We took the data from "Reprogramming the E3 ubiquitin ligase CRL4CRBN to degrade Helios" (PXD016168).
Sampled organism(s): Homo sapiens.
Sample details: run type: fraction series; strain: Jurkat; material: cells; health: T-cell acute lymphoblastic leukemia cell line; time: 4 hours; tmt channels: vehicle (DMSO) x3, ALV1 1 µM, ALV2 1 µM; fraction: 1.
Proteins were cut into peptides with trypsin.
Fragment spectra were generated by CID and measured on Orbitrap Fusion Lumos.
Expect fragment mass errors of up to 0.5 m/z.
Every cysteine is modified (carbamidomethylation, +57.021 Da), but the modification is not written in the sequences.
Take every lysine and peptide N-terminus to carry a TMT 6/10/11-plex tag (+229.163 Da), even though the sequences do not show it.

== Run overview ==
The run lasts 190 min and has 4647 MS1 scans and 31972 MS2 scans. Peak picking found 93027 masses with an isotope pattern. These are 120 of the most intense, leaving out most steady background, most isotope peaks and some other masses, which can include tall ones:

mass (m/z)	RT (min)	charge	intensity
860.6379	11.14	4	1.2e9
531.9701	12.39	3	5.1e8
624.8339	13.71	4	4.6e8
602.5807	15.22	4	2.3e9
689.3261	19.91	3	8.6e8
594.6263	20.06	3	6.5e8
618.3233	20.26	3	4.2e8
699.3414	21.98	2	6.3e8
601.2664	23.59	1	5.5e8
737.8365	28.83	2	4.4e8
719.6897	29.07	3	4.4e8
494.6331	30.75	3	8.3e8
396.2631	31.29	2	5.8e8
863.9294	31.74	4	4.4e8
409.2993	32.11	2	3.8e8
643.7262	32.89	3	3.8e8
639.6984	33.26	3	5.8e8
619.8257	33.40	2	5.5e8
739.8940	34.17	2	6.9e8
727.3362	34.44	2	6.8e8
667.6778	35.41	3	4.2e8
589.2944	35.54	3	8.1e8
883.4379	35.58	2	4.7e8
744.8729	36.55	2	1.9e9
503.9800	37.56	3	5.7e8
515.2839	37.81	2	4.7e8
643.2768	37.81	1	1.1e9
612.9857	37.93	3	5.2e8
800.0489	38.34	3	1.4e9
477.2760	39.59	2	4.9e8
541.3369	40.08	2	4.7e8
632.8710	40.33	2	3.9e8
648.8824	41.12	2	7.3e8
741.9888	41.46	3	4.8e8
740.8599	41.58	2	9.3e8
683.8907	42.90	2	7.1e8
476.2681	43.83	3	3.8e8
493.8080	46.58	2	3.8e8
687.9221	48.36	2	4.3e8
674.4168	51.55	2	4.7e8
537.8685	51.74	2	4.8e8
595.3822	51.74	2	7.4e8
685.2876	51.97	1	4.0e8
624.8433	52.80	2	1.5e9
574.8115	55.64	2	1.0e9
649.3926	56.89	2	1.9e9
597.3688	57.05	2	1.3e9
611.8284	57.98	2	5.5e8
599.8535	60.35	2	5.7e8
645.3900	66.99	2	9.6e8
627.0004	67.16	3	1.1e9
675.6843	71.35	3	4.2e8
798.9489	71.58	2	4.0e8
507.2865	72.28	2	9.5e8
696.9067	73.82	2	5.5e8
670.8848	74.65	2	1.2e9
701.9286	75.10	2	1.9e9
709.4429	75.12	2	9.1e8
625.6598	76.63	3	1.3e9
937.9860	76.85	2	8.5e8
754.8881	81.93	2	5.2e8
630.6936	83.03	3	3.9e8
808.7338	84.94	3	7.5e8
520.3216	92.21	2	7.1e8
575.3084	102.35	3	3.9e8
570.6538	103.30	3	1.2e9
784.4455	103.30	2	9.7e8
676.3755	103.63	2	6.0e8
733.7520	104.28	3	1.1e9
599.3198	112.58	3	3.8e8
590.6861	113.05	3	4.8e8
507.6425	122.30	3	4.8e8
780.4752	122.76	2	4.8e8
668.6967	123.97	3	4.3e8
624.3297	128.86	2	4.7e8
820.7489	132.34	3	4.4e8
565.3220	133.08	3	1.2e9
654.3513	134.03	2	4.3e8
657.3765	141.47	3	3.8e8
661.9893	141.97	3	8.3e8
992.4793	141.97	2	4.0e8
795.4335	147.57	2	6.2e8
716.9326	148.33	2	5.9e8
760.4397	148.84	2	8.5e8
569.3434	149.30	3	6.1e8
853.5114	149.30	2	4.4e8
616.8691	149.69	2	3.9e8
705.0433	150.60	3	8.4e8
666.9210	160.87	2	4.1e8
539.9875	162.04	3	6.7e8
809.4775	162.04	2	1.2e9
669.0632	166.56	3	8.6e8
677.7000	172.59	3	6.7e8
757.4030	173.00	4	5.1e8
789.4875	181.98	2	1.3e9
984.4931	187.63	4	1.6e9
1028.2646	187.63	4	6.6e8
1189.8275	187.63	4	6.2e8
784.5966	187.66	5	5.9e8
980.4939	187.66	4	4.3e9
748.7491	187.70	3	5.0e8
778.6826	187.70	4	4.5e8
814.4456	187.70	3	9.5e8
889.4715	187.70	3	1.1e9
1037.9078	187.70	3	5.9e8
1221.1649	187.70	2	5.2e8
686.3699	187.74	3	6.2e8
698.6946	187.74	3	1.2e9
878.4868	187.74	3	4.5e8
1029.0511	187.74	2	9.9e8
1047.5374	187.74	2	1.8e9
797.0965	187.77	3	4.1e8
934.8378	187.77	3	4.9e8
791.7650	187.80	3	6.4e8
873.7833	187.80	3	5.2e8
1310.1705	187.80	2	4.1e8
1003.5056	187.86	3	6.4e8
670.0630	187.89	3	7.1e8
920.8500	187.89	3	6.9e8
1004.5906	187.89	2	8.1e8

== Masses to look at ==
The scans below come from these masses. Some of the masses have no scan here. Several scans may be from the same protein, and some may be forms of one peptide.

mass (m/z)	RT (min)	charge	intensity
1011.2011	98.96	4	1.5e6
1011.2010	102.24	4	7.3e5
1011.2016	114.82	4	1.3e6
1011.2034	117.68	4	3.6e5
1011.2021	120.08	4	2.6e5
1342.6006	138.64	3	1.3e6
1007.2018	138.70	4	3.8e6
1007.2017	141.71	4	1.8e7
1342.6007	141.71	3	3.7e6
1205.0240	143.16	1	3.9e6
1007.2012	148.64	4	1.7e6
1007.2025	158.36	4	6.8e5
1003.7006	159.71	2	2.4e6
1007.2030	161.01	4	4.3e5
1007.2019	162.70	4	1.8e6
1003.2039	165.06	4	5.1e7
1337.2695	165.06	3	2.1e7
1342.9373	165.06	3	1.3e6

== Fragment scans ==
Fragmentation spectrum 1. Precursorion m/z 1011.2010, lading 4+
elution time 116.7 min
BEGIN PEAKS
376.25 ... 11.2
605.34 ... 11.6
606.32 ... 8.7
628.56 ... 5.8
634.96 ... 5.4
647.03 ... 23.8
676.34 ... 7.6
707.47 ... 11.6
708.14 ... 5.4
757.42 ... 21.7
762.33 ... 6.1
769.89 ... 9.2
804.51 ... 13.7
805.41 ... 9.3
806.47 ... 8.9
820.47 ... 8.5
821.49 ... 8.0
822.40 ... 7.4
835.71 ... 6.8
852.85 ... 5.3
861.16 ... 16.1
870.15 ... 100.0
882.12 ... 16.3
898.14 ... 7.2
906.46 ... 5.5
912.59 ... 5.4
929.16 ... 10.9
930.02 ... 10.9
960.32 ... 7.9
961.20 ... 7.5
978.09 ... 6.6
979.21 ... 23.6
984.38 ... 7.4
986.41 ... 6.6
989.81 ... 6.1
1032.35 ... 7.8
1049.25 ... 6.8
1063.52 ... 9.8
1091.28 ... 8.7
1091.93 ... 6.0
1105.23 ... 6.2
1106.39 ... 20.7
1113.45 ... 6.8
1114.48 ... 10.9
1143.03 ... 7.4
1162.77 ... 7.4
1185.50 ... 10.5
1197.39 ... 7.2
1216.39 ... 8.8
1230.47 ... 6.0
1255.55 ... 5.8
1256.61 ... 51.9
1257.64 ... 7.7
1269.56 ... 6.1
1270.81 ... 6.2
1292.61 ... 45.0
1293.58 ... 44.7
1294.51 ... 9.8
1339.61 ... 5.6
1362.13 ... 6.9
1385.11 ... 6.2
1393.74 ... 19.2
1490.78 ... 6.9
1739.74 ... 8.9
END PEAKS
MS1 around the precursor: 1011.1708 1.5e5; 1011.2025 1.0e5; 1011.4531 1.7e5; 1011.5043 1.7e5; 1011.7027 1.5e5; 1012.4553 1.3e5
Ranking:
#1 EGVIEPDTDAPQEM[Oxidation]GDENAEITEEM[Oxidation]MDQANDK	40%
#2 EGVIEPDTDAPQEM[Oxidation]GDENAEITEEMM[Oxidation]DQANDK	35%
#3 EGVIEPDTDAPQEMGDENAEITEEM[Oxidation]M[Oxidation]DQANDK	10%
These differ only in where the modification sits.
Protein: Hsc70-interacting protein (ST13, P50502)
Fragment matches, assuming the first: 1256.61 [b10], 757.42 [b5], 1393.74 [y22++], 804.51 [y5], 605.34 [y3], 376.25 [y1], 1114.48 [y17++], 1185.50 [b9], 1739.74 [b14-H2O], 1216.39 [y19++], 1257.64 [b10 13C], 676.34 [y4], 1143.03 [y18++], 1197.39 [y8], 1113.45 [b19-H2O++]

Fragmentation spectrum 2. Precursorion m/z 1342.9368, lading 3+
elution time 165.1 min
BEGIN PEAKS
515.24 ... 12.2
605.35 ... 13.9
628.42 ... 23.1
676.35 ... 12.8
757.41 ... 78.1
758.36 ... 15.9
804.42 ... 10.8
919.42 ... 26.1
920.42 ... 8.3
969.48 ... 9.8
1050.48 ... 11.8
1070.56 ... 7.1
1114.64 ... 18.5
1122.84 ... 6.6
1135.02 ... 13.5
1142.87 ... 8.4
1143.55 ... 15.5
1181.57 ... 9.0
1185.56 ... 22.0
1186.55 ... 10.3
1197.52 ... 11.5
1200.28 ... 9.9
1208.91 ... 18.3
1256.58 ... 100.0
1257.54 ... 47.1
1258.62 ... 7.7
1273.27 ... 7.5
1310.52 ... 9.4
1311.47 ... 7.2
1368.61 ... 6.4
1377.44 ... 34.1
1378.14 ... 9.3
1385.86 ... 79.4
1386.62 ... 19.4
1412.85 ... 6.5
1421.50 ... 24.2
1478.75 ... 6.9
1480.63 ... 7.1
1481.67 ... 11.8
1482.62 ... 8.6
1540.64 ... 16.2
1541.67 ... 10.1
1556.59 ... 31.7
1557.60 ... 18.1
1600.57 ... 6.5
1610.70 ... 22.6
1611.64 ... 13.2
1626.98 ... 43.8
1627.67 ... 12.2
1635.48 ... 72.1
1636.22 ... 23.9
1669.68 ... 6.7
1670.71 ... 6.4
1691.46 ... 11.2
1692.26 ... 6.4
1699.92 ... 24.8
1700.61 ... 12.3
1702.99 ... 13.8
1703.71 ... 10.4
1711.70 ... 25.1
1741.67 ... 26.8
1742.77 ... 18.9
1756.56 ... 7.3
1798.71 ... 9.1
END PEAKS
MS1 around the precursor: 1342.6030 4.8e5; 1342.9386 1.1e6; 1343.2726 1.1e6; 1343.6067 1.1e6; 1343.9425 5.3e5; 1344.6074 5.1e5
Ranking:
#1 EGVIEPDTDAPQEM[Oxidation]GDENAEITEEMMDQANDK via the M+1 peak	60%
#2 EGVIEPDTDAPQEMGDENAEITEEM[Oxidation]MDQANDK via the M+1 peak	30%
#3 EGVIEPDTDAPQEMGDENAEITEEMM[Oxidation]DQANDK via the M+1 peak	5%
These differ only in where the modification sits.
Protein: Hsc70-interacting protein (ST13, P50502)
Fragment matches, assuming the first: 1256.58 [b10], 1385.86 [y22++], 757.41 [b5], 1635.48 [y27++], 1257.54 [b10 13C], 919.42 [y6], 1711.70 [b29++], 1699.92 [y28++], 1421.50 [y23++ or y10-H2O], 628.42 [b4], 1610.70 [b13], 1185.56 [b9], 1208.91 [y19++], 1540.64 [y11], 758.36 [b5 13C], 605.35 [y3], 1135.02 [y18++], 676.35 [y4], 515.24 [b3], 1481.67 [b12], 1050.48 [y7], 804.42 [y5], 1186.55 [b9 13C], 1541.67 [y11 13C], 969.48 [b7], 1310.52 [y9], 1181.57 [y8], 1482.62 [b12 13C], 920.42 [y6 13C], 1273.27 [y20++], 1756.56 [y29++], 1311.47 [y9 13C], 1070.56 [b8], 1478.75 [y24++]

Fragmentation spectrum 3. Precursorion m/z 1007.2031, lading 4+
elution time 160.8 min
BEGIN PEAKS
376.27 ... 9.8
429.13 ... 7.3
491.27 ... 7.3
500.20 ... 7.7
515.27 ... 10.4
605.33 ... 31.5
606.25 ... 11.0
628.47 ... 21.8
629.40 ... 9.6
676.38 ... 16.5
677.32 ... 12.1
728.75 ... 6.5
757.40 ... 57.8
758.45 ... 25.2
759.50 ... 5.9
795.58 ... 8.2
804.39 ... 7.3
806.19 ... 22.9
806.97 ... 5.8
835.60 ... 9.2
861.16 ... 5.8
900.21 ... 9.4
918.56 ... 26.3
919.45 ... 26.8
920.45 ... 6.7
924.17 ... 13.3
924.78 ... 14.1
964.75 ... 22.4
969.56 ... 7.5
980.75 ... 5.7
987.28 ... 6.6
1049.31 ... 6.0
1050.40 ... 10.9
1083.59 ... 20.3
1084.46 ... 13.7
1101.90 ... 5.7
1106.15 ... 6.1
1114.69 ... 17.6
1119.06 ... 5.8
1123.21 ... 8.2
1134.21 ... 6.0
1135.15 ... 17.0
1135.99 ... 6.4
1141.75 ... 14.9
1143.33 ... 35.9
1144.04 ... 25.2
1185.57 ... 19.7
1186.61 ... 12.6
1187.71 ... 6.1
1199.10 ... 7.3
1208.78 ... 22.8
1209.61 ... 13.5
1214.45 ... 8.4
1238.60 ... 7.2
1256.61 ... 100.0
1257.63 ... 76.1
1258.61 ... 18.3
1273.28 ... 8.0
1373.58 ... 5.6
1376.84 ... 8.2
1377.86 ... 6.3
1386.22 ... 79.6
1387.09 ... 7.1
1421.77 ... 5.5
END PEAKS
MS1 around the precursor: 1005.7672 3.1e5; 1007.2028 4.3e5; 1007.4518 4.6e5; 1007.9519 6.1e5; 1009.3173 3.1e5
Ranking:
#1 EGVIEPDTDAPQEM[Oxidation]GDENAEITEEMMDQANDK	50%
#2 EGVIEPDTDAPQEMGDENAEITEEM[Oxidation]MDQANDK	35%
#3 EGVIEPDTDAPQEMGDENAEITEEMM[Oxidation]DQANDK	10%
These differ only in where the modification sits.
Protein: Hsc70-interacting protein (ST13, P50502)
Fragment matches, assuming the first: 1256.61 [b10], 1257.63 [b10 13C], 757.40 [b5], 605.33 [y3], 919.45 [y6], 758.45 [b5 13C], 1208.78 [y19++], 628.47 [b4], 1185.57 [b9], 1135.15 [y18++], 676.38 [y4], 1186.61 [b9 13C], 606.25 [y3 13C], 1050.40 [y7], 515.27 [b3], 376.27 [y1], 629.40 [b4 13C], 1273.28 [y20++], 969.56 [b7], 491.27 [y2], 804.39 [y5], 1238.60 [b10-H2O], 920.45 [y6 13C]

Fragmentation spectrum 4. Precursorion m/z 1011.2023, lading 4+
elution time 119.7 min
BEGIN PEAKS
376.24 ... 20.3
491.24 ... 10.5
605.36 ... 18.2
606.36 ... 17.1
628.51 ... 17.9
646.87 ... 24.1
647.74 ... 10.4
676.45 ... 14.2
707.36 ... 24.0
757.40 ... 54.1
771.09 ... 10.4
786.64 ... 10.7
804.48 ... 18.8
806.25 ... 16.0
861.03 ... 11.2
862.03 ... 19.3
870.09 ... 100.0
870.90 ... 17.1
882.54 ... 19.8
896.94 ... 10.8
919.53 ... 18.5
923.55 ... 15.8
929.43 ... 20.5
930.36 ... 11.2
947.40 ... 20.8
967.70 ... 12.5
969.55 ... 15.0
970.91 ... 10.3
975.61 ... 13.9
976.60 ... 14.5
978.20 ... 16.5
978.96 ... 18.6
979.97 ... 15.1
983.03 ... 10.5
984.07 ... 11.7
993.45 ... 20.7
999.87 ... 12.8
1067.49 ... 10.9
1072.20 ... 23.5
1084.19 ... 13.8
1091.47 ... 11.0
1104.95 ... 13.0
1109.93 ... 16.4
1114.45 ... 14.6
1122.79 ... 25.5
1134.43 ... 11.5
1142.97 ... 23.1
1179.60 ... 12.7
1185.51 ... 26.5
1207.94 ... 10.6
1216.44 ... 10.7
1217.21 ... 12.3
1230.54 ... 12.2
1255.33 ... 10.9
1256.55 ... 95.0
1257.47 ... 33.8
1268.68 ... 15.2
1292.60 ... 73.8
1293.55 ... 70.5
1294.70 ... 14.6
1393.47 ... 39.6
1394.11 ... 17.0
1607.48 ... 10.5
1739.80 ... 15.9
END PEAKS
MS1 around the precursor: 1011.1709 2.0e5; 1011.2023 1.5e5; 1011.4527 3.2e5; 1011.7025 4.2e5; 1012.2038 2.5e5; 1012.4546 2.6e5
Ranking:
#1 EGVIEPDTDAPQEM[Oxidation]GDENAEITEEM[Oxidation]MDQANDK	35%
#2 EGVIEPDTDAPQEM[Oxidation]GDENAEITEEMM[Oxidation]DQANDK	30%
#3 EGVIEPDTDAPQEMGDENAEITEEM[Oxidation]M[Oxidation]DQANDK	25%
These differ only in where the modification sits.
Protein: Hsc70-interacting protein (ST13, P50502)
Fragment matches, assuming the first: 1256.55 [b10], 757.40 [b5], 1393.47 [y22++], 1257.47 [b10 13C], 1185.51 [b9], 1122.79 [b19++], 1142.97 [y18++], 376.24 [y1], 804.48 [y5], 919.53 [y6], 605.36 [y3], 628.51 [b4], 1739.80 [b14-H2O], 969.55 [b7], 1114.45 [y17++], 676.45 [y4], 1179.60 [y8-H2O], 1216.44 [y19++], 491.24 [y2]

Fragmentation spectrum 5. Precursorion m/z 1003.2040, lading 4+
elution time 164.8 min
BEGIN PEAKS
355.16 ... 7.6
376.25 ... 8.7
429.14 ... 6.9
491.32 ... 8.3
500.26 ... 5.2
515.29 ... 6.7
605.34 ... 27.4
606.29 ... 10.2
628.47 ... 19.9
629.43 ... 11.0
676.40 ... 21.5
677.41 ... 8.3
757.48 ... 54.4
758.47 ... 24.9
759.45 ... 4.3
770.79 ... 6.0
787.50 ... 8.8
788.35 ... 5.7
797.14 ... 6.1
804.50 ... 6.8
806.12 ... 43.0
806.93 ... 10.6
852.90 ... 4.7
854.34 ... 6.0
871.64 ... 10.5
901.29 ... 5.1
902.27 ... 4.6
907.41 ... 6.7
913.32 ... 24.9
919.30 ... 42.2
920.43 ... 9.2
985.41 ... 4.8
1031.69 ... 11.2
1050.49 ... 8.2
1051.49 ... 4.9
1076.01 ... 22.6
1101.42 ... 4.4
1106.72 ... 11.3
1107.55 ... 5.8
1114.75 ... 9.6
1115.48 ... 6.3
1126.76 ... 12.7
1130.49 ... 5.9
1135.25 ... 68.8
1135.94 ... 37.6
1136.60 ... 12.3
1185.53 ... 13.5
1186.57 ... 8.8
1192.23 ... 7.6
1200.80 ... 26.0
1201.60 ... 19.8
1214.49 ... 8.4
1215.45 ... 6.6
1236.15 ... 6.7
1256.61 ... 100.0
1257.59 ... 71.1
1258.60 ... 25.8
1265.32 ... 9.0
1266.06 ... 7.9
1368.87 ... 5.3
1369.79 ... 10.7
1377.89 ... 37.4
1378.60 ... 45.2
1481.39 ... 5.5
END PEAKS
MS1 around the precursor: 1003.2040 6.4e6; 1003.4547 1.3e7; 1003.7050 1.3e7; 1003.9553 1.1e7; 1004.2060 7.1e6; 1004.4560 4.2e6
Ranking:
#1 EGVIEPDTDAPQEMGDENAEITEEMMDQANDK	99%
Protein: Hsc70-interacting protein (ST13, P50502)
Fragment matches: 1256.61 [b10], 1257.59 [b10 13C], 1135.25 [y18++], 757.48 [b5], 806.12 [b13++], 919.30 [y6], 1377.89 [y22++], 605.34 [y3], 1200.80 [y19++], 758.47 [b5 13C], 676.40 [y4], 628.47 [b4], 1185.53 [b9], 1106.72 [y17++], 871.64 [b14++], 606.29 [y3 13C], 1114.75 [b19++], 920.43 [y6 13C], 1265.32 [y20++], 1186.57 [b9 13C], 787.50 [y5-NH3], 376.25 [y1], 491.32 [y2], 677.41 [y4 13C], 1050.49 [y7], 804.50 [y5], 515.29 [b3], 770.79 [y11++], 854.34 [b6], 788.35 [y5-NH3 13C], 1051.49 [y7 13C]

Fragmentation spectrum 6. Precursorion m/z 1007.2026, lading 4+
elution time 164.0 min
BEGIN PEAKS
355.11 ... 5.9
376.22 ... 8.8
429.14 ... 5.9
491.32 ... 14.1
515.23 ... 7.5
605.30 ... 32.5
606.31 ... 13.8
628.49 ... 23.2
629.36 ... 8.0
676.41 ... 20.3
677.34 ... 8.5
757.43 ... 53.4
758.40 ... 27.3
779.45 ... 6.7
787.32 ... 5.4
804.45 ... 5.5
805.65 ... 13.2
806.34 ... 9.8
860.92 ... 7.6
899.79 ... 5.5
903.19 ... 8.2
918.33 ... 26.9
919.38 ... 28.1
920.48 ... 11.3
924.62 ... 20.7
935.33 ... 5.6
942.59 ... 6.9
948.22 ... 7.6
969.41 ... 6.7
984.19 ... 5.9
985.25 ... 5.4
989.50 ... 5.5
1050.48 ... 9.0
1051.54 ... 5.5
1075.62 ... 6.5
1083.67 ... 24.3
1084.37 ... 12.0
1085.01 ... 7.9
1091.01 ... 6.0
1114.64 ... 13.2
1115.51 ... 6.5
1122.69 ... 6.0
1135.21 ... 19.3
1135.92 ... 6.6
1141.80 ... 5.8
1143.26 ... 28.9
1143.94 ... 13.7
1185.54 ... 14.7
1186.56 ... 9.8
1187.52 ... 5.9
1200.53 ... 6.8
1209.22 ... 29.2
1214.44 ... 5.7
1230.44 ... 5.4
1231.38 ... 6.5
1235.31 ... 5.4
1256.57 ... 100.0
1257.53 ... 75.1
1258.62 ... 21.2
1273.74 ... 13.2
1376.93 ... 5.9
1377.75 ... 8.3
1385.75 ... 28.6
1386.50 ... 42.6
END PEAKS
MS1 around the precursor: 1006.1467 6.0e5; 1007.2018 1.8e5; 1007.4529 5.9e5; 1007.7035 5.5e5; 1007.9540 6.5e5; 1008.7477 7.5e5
Against scan 5, this peptide measures about 15.99 Da heavier. The peaks in common include that scan's b10, y1, y2, y3, y4, y5, y6 and y7. Moved by the same mass, divided by the ion's charge: scan 5's y18++ to 1143.26, y22++ to 1385.75.
Ranking:
#1 EGVIEPDTDAPQEMGDENAEITEEM[Oxidation]MDQANDK	60%
#2 EGVIEPDTDAPQEM[Oxidation]GDENAEITEEMMDQANDK	30%
#3 EGVIEPDTDAPQEMGDENAEITEEMM[Oxidation]DQANDK	10%
These differ only in where the modification sits.
Protein: Hsc70-interacting protein (ST13, P50502)
Fragment matches, assuming the first: 1256.57 [b10], 1257.53 [b10 13C], 757.43 [b5], 605.30 [y3], 1143.26 [y18++], 1385.75 [y22++], 919.38 [y6], 758.40 [b5 13C], 628.49 [b4], 676.41 [y4], 1185.54 [b9], 491.32 [y2], 606.31 [y3 13C], 1114.64 [y17++ or b19++], 920.48 [y6 13C], 1186.56 [b9 13C], 1050.48 [y7], 376.22 [y1], 677.34 [y4 13C], 629.36 [b4 13C], 515.23 [b3], 969.41 [b7], 935.33 [y14++], 1051.54 [y7 13C], 804.45 [y5], 787.32 [y5-NH3]

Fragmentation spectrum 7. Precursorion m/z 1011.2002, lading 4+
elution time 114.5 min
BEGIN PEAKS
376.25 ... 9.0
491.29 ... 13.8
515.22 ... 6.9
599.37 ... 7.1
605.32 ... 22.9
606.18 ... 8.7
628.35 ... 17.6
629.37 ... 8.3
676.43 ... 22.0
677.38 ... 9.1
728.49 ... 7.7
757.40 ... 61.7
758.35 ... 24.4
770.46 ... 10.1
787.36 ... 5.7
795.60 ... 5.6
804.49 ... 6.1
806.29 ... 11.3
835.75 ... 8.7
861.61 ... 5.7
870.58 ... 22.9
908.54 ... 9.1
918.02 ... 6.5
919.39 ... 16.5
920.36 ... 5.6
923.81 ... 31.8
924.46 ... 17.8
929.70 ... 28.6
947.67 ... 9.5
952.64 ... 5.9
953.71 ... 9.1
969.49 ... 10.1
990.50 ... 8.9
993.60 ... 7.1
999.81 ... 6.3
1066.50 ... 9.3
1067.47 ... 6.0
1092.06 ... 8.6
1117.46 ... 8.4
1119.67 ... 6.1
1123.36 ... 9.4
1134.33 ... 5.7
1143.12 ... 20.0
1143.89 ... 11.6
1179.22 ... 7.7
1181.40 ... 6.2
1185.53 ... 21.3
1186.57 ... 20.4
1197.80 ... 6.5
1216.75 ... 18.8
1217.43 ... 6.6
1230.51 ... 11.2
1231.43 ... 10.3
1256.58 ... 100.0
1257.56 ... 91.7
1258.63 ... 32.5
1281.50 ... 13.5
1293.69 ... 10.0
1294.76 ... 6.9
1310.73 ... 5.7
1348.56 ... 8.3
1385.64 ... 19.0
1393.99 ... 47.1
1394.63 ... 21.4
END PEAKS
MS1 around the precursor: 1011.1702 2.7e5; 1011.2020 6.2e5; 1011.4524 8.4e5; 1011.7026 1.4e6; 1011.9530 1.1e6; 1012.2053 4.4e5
Against scan 5, the neutral mass is about 31.98 Da heavier. Recurring here: that scan's b9, b10, y1, y2, y3, y4, y5 and y6. Moved by the same mass, divided by the ion's charge: scan 5's y19++ to 1216.75, y20++ to 1281.50, y22++ to 1393.99.
Ranking:
#1 EGVIEPDTDAPQEM[Oxidation]GDENAEITEEMM[Oxidation]DQANDK	80%
#2 EGVIEPDTDAPQEM[Oxidation]GDENAEITEEM[Oxidation]MDQANDK	10%
These differ only in where the modification sits.
Protein: Hsc70-interacting protein (ST13, P50502)
Fragment matches, assuming the first: 1256.58 [b10], 1257.56 [b10 13C], 757.40 [b5], 1393.99 [y22++], 758.35 [b5 13C], 605.32 [y3], 676.43 [y4], 1185.53 [b9], 1143.12 [y18++], 1216.75 [y19++], 628.35 [b4], 919.39 [y6], 491.29 [y2], 1281.50 [y20++], 969.49 [b7], 1066.50 [y7], 677.38 [y4 13C], 376.25 [y1], 606.18 [y3 13C], 629.37 [b4 13C], 728.49 [y10++], 599.37 [y8++], 515.22 [b3], 804.49 [y5], 1067.47 [y7 13C], 787.36 [y5-NH3], 920.36 [y6 13C]

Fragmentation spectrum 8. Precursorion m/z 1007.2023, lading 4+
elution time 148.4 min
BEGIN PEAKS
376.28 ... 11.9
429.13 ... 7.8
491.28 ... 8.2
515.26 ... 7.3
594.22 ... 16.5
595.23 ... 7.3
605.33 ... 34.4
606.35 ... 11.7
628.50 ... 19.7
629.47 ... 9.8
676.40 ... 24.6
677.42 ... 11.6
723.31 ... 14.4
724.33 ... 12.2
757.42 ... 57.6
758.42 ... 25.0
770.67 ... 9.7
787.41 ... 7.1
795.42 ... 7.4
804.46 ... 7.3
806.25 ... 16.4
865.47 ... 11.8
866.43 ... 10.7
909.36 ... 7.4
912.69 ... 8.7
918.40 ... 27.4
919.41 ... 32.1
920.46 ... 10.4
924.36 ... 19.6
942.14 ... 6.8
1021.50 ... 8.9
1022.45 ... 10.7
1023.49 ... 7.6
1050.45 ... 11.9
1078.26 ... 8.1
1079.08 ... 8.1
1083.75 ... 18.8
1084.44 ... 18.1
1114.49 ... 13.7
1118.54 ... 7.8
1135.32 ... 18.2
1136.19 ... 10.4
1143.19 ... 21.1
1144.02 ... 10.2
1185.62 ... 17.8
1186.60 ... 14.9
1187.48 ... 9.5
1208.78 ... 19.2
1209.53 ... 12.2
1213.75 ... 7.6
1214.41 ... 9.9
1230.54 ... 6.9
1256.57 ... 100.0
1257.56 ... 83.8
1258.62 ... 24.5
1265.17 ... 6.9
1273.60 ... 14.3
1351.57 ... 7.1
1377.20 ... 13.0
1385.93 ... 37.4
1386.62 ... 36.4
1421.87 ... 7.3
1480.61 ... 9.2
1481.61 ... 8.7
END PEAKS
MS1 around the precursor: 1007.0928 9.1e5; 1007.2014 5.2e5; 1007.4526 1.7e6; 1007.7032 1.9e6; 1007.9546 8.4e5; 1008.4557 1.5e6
Against scan 5, this peptide measures about 15.99 Da heavier. The peaks in common include that scan's b10, y1, y2, y3, y4, y5, y6 and y7. Shifted by that mass, divided by the ion's charge: scan 5's y18++ to 1143.19, y19++ to 1208.78, y22++ to 1385.93.
Ranking:
#1 EGVIEPDTDAPQEMGDENAEITEEM[Oxidation]MDQANDK	60%
#2 EGVIEPDTDAPQEMGDENAEITEEMM[Oxidation]DQANDK	25%
#3 EGVIEPDTDAPQEM[Oxidation]GDENAEITEEMMDQANDK	15%
These differ only in where the modification sits.
Protein: Hsc70-interacting protein (ST13, P50502)
Fragment matches, assuming the first: 1256.57 [b10], 1257.56 [b10 13C], 757.42 [b5], 1385.93 [y22++], 605.33 [y3], 919.41 [y6], 758.42 [b5 13C], 676.40 [y4], 1143.19 [y18++], 628.50 [b4], 1208.78 [y19++], 1185.62 [b9], 1186.60 [b9 13C], 1114.49 [y17++ or b19++], 376.28 [y1], 1050.45 [y7], 606.35 [y3 13C], 677.42 [y4 13C], 1022.45 [b17++], 920.46 [y6 13C], 629.47 [b4 13C], 491.28 [y2], 804.46 [y5], 515.26 [b3], 787.41 [y5-NH3]

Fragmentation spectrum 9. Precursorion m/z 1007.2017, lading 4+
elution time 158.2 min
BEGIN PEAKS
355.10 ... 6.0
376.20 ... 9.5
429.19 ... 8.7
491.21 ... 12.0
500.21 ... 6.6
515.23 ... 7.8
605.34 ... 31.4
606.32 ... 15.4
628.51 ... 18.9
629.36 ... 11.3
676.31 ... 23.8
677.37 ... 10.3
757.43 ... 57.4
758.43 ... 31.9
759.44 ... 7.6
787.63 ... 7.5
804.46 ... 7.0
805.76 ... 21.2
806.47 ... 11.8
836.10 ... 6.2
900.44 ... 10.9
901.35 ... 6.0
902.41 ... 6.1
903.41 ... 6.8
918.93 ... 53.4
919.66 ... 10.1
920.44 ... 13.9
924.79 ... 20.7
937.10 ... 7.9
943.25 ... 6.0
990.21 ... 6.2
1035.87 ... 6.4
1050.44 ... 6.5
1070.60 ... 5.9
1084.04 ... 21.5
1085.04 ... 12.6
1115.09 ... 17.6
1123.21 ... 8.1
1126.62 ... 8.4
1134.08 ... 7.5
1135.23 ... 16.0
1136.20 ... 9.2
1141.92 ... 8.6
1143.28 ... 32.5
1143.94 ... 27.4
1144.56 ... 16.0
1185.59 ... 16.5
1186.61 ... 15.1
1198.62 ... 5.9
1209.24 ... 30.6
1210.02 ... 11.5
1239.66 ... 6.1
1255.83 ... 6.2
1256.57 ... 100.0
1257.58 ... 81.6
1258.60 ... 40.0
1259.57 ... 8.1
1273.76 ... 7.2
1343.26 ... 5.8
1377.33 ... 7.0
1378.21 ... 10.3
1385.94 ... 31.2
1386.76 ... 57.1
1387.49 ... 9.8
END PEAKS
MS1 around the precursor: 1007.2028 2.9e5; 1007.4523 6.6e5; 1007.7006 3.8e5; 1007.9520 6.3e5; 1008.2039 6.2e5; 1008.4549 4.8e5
Compared with scan 5, the neutral mass is about 15.99 Da heavier. The peaks in common include scan 5's b10, y1, y2, y3, y4, y5, y7 and y18++. Moved by the same mass, divided by the ion's charge: that scan's y22++ to 1385.94.
Ranking:
#1 EGVIEPDTDAPQEM[Oxidation]GDENAEITEEMMDQANDK	60%
#2 EGVIEPDTDAPQEMGDENAEITEEM[Oxidation]MDQANDK	25%
These differ only in where the modification sits.
Protein: Hsc70-interacting protein (ST13, P50502)
Fragment matches, assuming the first: 1256.57 [b10], 1257.58 [b10 13C], 757.43 [b5], 758.43 [b5 13C], 605.34 [y3], 1385.94 [y22++], 676.31 [y4], 628.51 [b4], 1185.59 [b9], 1135.23 [y18++], 606.32 [y3 13C], 1186.61 [b9 13C], 491.21 [y2], 677.37 [y4 13C], 376.20 [y1], 515.23 [b3], 804.46 [y5], 1050.44 [y7], 902.41 [y6-NH3], 1070.60 [b8]

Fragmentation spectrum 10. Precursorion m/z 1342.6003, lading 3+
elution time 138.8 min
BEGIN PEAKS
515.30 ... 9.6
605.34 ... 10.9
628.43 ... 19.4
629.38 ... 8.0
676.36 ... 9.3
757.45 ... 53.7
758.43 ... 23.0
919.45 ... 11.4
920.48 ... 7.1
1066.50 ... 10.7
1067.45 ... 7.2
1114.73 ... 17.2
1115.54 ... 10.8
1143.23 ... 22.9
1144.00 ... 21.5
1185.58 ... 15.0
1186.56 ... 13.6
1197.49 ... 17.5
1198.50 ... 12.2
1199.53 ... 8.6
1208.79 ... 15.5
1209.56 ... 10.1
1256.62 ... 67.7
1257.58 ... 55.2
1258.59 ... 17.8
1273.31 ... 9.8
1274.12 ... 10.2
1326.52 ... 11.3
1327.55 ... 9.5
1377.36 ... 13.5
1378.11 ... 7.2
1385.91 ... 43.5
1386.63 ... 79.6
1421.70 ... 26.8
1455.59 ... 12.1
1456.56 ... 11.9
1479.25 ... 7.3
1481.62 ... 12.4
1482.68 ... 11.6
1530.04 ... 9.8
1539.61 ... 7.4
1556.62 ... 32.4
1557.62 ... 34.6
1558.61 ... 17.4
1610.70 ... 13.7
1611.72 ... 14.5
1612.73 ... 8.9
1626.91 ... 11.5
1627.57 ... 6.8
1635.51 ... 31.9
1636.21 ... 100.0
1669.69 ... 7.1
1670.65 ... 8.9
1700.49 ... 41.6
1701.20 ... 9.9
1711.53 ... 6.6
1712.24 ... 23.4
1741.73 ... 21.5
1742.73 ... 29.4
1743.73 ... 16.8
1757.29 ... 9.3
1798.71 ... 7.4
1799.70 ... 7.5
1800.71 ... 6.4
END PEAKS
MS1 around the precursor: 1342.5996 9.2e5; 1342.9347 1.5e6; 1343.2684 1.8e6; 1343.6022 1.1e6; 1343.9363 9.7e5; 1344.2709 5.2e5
Compared with scan 5, this peptide measures about 15.99 Da heavier. Shared peaks include scan 5's b3, b4, b5, b9, b10, y3, y4 and y6. Moved by the same mass, divided by the ion's charge: that scan's y7 to 1066.50, y18++ to 1143.23, y19++ to 1208.79, y20++ to 1273.31, y22++ to 1385.91.
Ranking:
#1 EGVIEPDTDAPQEMGDENAEITEEMM[Oxidation]DQANDK	90%
#2 EGVIEPDTDAPQEMGDENAEITEEM[Oxidation]MDQANDK	10%
These differ only in where the modification sits.
Protein: Hsc70-interacting protein (ST13, P50502)
Fragment matches, assuming the first: 1256.62 [b10], 1257.58 [b10 13C], 757.45 [b5], 1385.91 [y22++], 1557.62 [y11 13C], 1556.62 [y11], 1635.51 [y27++], 758.43 [b5 13C], 1143.23 [y18++], 1741.73 [b14], 628.43 [b4], 1197.49 [y8], 1114.73 [b19++ or y17++], 1208.79 [y19++], 1185.58 [b9], 1610.70 [b13], 1186.56 [b9 13C], 1481.62 [b12], 1198.50 [y8 13C], 1455.59 [y10], 1456.56 [y10 13C], 1482.68 [b12 13C], 919.45 [y6], 1326.52 [y9], 605.34 [y3], 1066.50 [y7], 1273.31 [y20++], 515.30 [b3], 1327.55 [y9 13C], 676.36 [y4], 1670.65 [y12 13C], 629.38 [b4 13C], 1539.61 [y11-NH3], 1067.45 [y7 13C], 920.48 [y6 13C], 1669.69 [y12], 1711.53 [b29++]

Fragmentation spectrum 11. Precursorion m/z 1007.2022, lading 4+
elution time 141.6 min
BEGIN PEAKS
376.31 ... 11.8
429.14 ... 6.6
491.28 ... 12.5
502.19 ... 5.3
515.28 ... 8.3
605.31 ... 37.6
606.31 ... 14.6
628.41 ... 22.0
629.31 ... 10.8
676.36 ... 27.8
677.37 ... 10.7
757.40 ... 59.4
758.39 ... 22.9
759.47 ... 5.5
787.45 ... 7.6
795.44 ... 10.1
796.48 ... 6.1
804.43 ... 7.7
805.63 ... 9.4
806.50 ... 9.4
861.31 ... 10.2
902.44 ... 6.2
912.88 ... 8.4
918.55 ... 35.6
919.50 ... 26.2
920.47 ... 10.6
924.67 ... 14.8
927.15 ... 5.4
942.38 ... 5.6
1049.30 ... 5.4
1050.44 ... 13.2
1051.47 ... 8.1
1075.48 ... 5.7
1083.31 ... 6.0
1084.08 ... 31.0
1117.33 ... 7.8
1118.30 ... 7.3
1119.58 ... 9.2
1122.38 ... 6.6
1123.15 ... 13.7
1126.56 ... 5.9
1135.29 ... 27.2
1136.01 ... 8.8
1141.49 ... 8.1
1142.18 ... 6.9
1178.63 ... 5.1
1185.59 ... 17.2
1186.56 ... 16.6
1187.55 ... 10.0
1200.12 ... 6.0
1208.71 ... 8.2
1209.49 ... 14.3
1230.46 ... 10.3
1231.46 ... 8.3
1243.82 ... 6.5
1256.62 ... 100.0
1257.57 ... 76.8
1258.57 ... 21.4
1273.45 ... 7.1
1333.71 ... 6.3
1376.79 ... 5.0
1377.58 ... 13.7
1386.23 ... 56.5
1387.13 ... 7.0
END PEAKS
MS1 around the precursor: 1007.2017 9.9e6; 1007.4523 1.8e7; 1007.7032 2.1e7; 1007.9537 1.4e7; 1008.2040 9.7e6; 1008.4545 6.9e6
Same neutral mass as scan 10, in a different charge state, but 3 min later. A modification may sit on another residue here, which would move the fragments between the two sites. Recurring here: that scan's b4, b5, b9, b10, y3, y4, y6 and y19++.
Ranking:
#1 EGVIEPDTDAPQEM[Oxidation]GDENAEITEEMMDQANDK	90%
#2 EGVIEPDTDAPQEMGDENAEITEEM[Oxidation]MDQANDK	5%
These differ only in where the modification sits.
Protein: Hsc70-interacting protein (ST13, P50502)
Fragment matches, assuming the first: 1256.62 [b10], 1257.57 [b10 13C], 757.40 [b5], 605.31 [y3], 676.36 [y4], 1135.29 [y18++], 919.50 [y6], 758.39 [b5 13C], 628.41 [b4], 1185.59 [b9], 606.31 [y3 13C], 1050.44 [y7], 491.28 [y2], 376.31 [y1], 629.31 [b4 13C], 677.37 [y4 13C], 920.47 [y6 13C], 515.28 [b3], 1208.71 [y19++], 1051.47 [y7 13C], 804.43 [y5], 787.45 [y5-NH3], 1243.82 [b21++], 902.44 [y6-NH3]

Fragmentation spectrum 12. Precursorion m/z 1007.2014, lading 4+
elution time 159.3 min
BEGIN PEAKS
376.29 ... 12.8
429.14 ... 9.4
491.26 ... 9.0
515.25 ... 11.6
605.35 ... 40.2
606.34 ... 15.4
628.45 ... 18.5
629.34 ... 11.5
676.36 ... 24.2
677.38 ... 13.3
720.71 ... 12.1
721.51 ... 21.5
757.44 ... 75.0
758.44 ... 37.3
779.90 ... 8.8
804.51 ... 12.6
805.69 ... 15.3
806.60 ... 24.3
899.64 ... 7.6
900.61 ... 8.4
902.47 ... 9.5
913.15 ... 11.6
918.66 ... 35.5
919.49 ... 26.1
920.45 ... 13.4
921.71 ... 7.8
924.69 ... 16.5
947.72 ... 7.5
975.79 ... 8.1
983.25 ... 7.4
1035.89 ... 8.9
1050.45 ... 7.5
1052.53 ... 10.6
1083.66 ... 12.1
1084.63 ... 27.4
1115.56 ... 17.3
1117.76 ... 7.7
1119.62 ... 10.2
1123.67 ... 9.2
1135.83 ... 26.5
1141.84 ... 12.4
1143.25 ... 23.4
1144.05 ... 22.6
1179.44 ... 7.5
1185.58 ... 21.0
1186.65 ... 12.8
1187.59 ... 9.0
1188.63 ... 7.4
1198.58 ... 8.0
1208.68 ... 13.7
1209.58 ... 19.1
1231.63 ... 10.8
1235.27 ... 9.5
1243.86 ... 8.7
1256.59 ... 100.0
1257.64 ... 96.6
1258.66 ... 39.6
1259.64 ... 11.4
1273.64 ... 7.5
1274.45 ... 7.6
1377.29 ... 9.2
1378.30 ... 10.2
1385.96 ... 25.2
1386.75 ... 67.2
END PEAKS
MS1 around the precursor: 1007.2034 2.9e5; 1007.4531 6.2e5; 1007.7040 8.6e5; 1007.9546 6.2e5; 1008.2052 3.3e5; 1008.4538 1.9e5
Ranking:
#1 EGVIEPDTDAPQEM[Oxidation]GDENAEITEEMMDQANDK	45%
#2 EGVIEPDTDAPQEMGDENAEITEEM[Oxidation]MDQANDK	35%
#3 EGVIEPDTDAPQEMGDENAEITEEMM[Oxidation]DQANDK	5%
These differ only in where the modification sits.
Protein: Hsc70-interacting protein (ST13, P50502)
Fragment matches, assuming the first: 1256.59 [b10], 1257.64 [b10 13C], 757.44 [b5], 605.35 [y3], 758.44 [b5 13C], 919.49 [y6], 676.36 [y4], 1185.58 [b9], 628.45 [b4], 606.34 [y3 13C], 1208.68 [y19++], 920.45 [y6 13C], 677.38 [y4 13C], 1186.65 [b9 13C], 376.29 [y1], 804.51 [y5], 515.25 [b3], 1052.53 [b8-H2O], 902.47 [y6-NH3], 491.26 [y2], 1243.86 [b21++], 1050.45 [y7]

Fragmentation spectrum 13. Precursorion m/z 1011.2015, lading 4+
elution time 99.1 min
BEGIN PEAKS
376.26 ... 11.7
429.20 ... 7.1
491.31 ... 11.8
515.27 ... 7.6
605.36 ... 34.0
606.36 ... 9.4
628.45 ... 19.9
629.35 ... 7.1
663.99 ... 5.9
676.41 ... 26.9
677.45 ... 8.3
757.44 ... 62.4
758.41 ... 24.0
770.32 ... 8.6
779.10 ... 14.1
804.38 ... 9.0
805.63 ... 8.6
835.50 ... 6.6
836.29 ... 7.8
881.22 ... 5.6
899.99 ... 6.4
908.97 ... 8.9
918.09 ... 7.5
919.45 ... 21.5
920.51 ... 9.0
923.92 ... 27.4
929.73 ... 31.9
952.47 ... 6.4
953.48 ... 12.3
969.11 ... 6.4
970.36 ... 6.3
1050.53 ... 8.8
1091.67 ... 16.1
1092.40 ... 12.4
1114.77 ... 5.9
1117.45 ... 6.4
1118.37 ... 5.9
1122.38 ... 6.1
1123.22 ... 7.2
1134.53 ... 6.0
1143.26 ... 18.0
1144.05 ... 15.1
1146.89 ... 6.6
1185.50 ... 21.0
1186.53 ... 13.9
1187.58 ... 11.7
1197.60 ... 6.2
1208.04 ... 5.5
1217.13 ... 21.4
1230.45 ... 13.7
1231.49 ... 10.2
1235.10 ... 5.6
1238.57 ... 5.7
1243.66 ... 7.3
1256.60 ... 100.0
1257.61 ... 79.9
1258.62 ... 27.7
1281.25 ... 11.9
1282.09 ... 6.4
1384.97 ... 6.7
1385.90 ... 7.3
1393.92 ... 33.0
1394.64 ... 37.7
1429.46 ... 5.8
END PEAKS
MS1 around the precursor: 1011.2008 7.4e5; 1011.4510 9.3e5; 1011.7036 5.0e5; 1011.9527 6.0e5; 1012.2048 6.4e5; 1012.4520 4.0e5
Relative to scan 11, this peptide measures about 16.00 Da heavier. Shared peaks include that scan's b21++, y1, y2, y3, y4, y5, y6 and y7. Shifted by that mass, divided by the ion's charge: that scan's y18++ to 1143.26.
Ranking:
#1 EGVIEPDTDAPQEM[Oxidation]GDENAEITEEM[Oxidation]MDQANDK	90%
#2 EGVIEPDTDAPQEM[Oxidation]GDENAEITEEMM[Oxidation]DQANDK	10%
These differ only in where the modification sits.
Protein: Hsc70-interacting protein (ST13, P50502)
Fragment matches, assuming the first: 1256.60 [b10], 1257.61 [b10 13C], 757.44 [b5], 605.36 [y3], 1393.92 [y22++], 676.41 [y4], 758.41 [b5 13C], 919.45 [y6], 1185.50 [b9], 628.45 [b4], 1143.26 [y18++], 779.10 [y11++], 1186.53 [b9 13C], 1281.25 [y20++], 491.31 [y2], 376.26 [y1], 606.36 [y3 13C], 920.51 [y6 13C], 804.38 [y5], 1050.53 [y7], 677.45 [y4 13C], 515.27 [b3], 1243.66 [b21++], 629.35 [b4 13C], 835.50 [y12++], 899.99 [y13++], 1197.60 [y8], 1114.77 [y17++], 663.99 [y9++], 1238.57 [b10-H2O]

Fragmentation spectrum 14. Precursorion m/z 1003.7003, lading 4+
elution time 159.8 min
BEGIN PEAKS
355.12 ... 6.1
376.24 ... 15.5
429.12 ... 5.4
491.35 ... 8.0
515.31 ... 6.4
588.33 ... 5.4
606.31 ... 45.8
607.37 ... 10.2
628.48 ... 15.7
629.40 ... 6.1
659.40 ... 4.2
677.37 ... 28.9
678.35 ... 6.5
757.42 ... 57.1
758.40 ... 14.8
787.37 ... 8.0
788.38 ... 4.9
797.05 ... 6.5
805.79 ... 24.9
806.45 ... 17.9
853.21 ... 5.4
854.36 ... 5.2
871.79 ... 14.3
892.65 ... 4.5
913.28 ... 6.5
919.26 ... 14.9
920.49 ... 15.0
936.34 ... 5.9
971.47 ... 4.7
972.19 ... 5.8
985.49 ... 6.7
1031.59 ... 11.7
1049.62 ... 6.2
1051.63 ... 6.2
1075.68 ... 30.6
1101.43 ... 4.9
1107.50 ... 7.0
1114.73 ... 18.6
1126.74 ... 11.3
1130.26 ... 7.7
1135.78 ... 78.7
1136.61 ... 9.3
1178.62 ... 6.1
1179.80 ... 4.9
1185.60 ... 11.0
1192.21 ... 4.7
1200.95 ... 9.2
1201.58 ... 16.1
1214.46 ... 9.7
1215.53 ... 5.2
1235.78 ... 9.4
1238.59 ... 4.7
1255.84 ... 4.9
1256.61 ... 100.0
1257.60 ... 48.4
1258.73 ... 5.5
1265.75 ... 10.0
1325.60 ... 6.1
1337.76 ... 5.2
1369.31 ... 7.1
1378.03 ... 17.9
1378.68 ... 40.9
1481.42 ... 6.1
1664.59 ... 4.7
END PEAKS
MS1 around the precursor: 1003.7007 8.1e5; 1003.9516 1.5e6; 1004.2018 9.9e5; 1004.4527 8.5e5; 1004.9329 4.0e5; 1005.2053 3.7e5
Ranking:
#1 EGVIEPDTDAPQEMGDENAEITEEMMDQAN[Deamidated]DK via the M+1 peak	90%
Protein: Hsc70-interacting protein (ST13, P50502)
Fragment matches: 1256.61 [b10], 1135.78 [y18++], 757.42 [b5], 1257.60 [b10 13C], 606.31 [y3], 677.37 [y4], 805.79 [b13++], 1114.73 [b19++], 1378.03 [y22++], 628.48 [b4], 376.24 [y1], 920.49 [y6], 758.40 [b5 13C], 1185.60 [b9], 607.37 [y3 13C], 1265.75 [y20++], 1235.78 [b21++], 1200.95 [y19++], 787.37 [y5-H2O], 491.35 [y2], 678.35 [y4 13C], 515.31 [b3], 1051.63 [y7], 1049.62 [y16++], 629.40 [b4 13C], 588.33 [y3-H2O], 1238.59 [b10-H2O], 659.40 [y4-H2O]

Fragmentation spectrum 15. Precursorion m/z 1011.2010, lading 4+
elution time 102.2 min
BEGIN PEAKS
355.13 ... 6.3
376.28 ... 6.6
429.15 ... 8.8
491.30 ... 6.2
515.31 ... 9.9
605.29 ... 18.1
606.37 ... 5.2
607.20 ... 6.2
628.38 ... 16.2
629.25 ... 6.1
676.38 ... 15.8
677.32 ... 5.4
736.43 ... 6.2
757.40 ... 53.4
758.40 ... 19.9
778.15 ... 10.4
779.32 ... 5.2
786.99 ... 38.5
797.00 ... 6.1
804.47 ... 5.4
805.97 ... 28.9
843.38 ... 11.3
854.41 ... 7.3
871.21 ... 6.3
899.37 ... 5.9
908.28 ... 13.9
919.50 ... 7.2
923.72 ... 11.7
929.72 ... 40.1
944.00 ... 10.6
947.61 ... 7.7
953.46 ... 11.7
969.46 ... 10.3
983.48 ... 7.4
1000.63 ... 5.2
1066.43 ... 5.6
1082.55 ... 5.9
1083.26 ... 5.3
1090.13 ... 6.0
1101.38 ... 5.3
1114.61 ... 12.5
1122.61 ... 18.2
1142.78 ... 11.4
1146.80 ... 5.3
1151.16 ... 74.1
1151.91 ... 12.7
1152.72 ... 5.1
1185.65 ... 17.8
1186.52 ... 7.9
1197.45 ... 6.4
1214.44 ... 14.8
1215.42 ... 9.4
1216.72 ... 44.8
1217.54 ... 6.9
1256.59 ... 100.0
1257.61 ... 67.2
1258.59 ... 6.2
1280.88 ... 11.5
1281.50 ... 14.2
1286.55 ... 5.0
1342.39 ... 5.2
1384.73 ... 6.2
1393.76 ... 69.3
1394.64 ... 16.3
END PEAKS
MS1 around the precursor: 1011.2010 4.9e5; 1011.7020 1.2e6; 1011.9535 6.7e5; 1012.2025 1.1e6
The same precursor as scan 13, but 3 min later. A modification may sit on another residue here, which would move the fragments between the two sites. Shared peaks include scan 13's y1, y2, y3, y4, y5, y6, y20++ and y22++.
Ranking:
#1 EGVIEPDTDAPQEMGDENAEITEEM[Oxidation]M[Oxidation]DQANDK	95%
Protein: Hsc70-interacting protein (ST13, P50502)
Fragment matches: 1256.59 [b10], 1151.16 [y18++], 1393.76 [y22++], 1257.61 [b10 13C], 757.40 [b5], 1216.72 [y19++], 786.99 [y11++], 805.97 [b13++], 758.40 [b5 13C], 1122.61 [y17++], 605.29 [y3], 1185.65 [b9], 628.38 [b4], 676.38 [y4], 1281.50 [y20++], 1114.61 [b19++], 843.38 [y12++], 969.46 [b7], 515.31 [b3], 1186.52 [b9 13C], 854.41 [b6], 919.50 [y6], 376.28 [y1], 607.20 [y8++], 736.43 [y10++], 1384.73 [y22-H2O++], 491.30 [y2], 629.25 [b4 13C], 1066.43 [y7], 677.32 [y4 13C], 804.47 [y5], 1000.63 [y15++], 606.37 [y3 13C]

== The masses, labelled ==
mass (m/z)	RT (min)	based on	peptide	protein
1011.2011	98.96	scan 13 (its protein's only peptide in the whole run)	EGVIEPDTDAPQEM[Oxidation]GDENAEITEEM[Oxidation]MDQANDK (site uncertain)	ST13 (rests on one peptide)
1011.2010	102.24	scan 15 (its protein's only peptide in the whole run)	EGVIEPDTDAPQEMGDENAEITEEM[Oxidation]M[Oxidation]DQANDK	ST13 (rests on one peptide)
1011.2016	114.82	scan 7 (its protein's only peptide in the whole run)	EGVIEPDTDAPQEM[Oxidation]GDENAEITEEMM[Oxidation]DQANDK (site uncertain)	ST13 (rests on one peptide)
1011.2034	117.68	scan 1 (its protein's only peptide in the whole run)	EGVIEPDTDAPQEM[Oxidation]GDENAEITEEM[Oxidation]MDQANDK (site uncertain)	ST13 (rests on one peptide)
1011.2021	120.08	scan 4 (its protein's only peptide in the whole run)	EGVIEPDTDAPQEM[Oxidation]GDENAEITEEM[Oxidation]MDQANDK (site uncertain)	ST13 (rests on one peptide)
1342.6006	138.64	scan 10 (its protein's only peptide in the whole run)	EGVIEPDTDAPQEMGDENAEITEEMM[Oxidation]DQANDK (site uncertain)	ST13 (rests on one peptide)
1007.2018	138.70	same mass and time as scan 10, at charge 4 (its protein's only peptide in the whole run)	EGVIEPDTDAPQEMGDENAEITEEMM[Oxidation]DQANDK (site uncertain)	ST13 (rests on one peptide)
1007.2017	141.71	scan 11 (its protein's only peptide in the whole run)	EGVIEPDTDAPQEM[Oxidation]GDENAEITEEMMDQANDK (site uncertain)	ST13 (rests on one peptide)
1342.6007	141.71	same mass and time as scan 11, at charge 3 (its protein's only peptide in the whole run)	EGVIEPDTDAPQEM[Oxidation]GDENAEITEEMMDQANDK (site uncertain)	ST13 (rests on one peptide)
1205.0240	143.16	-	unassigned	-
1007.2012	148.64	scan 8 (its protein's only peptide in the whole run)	EGVIEPDTDAPQEMGDENAEITEEM[Oxidation]MDQANDK (site uncertain)	ST13 (rests on one peptide)
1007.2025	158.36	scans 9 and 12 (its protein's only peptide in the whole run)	EGVIEPDTDAPQEM[Oxidation]GDENAEITEEMMDQANDK (site uncertain)	ST13 (rests on one peptide)
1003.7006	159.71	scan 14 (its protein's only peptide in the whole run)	EGVIEPDTDAPQEMGDENAEITEEMMDQAN[Deamidated]DK via the M+1 peak	ST13 (rests on one peptide)
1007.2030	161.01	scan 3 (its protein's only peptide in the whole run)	EGVIEPDTDAPQEM[Oxidation]GDENAEITEEMMDQANDK (site uncertain)	ST13 (rests on one peptide)
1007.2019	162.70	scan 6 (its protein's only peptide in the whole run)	EGVIEPDTDAPQEMGDENAEITEEM[Oxidation]MDQANDK (site uncertain)	ST13 (rests on one peptide)
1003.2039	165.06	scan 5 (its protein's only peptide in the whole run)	EGVIEPDTDAPQEMGDENAEITEEMMDQANDK	ST13 (rests on one peptide)
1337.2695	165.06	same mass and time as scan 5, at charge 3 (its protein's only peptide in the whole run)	EGVIEPDTDAPQEMGDENAEITEEMMDQANDK	ST13 (rests on one peptide)
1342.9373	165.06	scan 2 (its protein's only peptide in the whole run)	EGVIEPDTDAPQEM[Oxidation]GDENAEITEEMMDQANDK via the M+1 peak (site uncertain)	ST13 (rests on one peptide)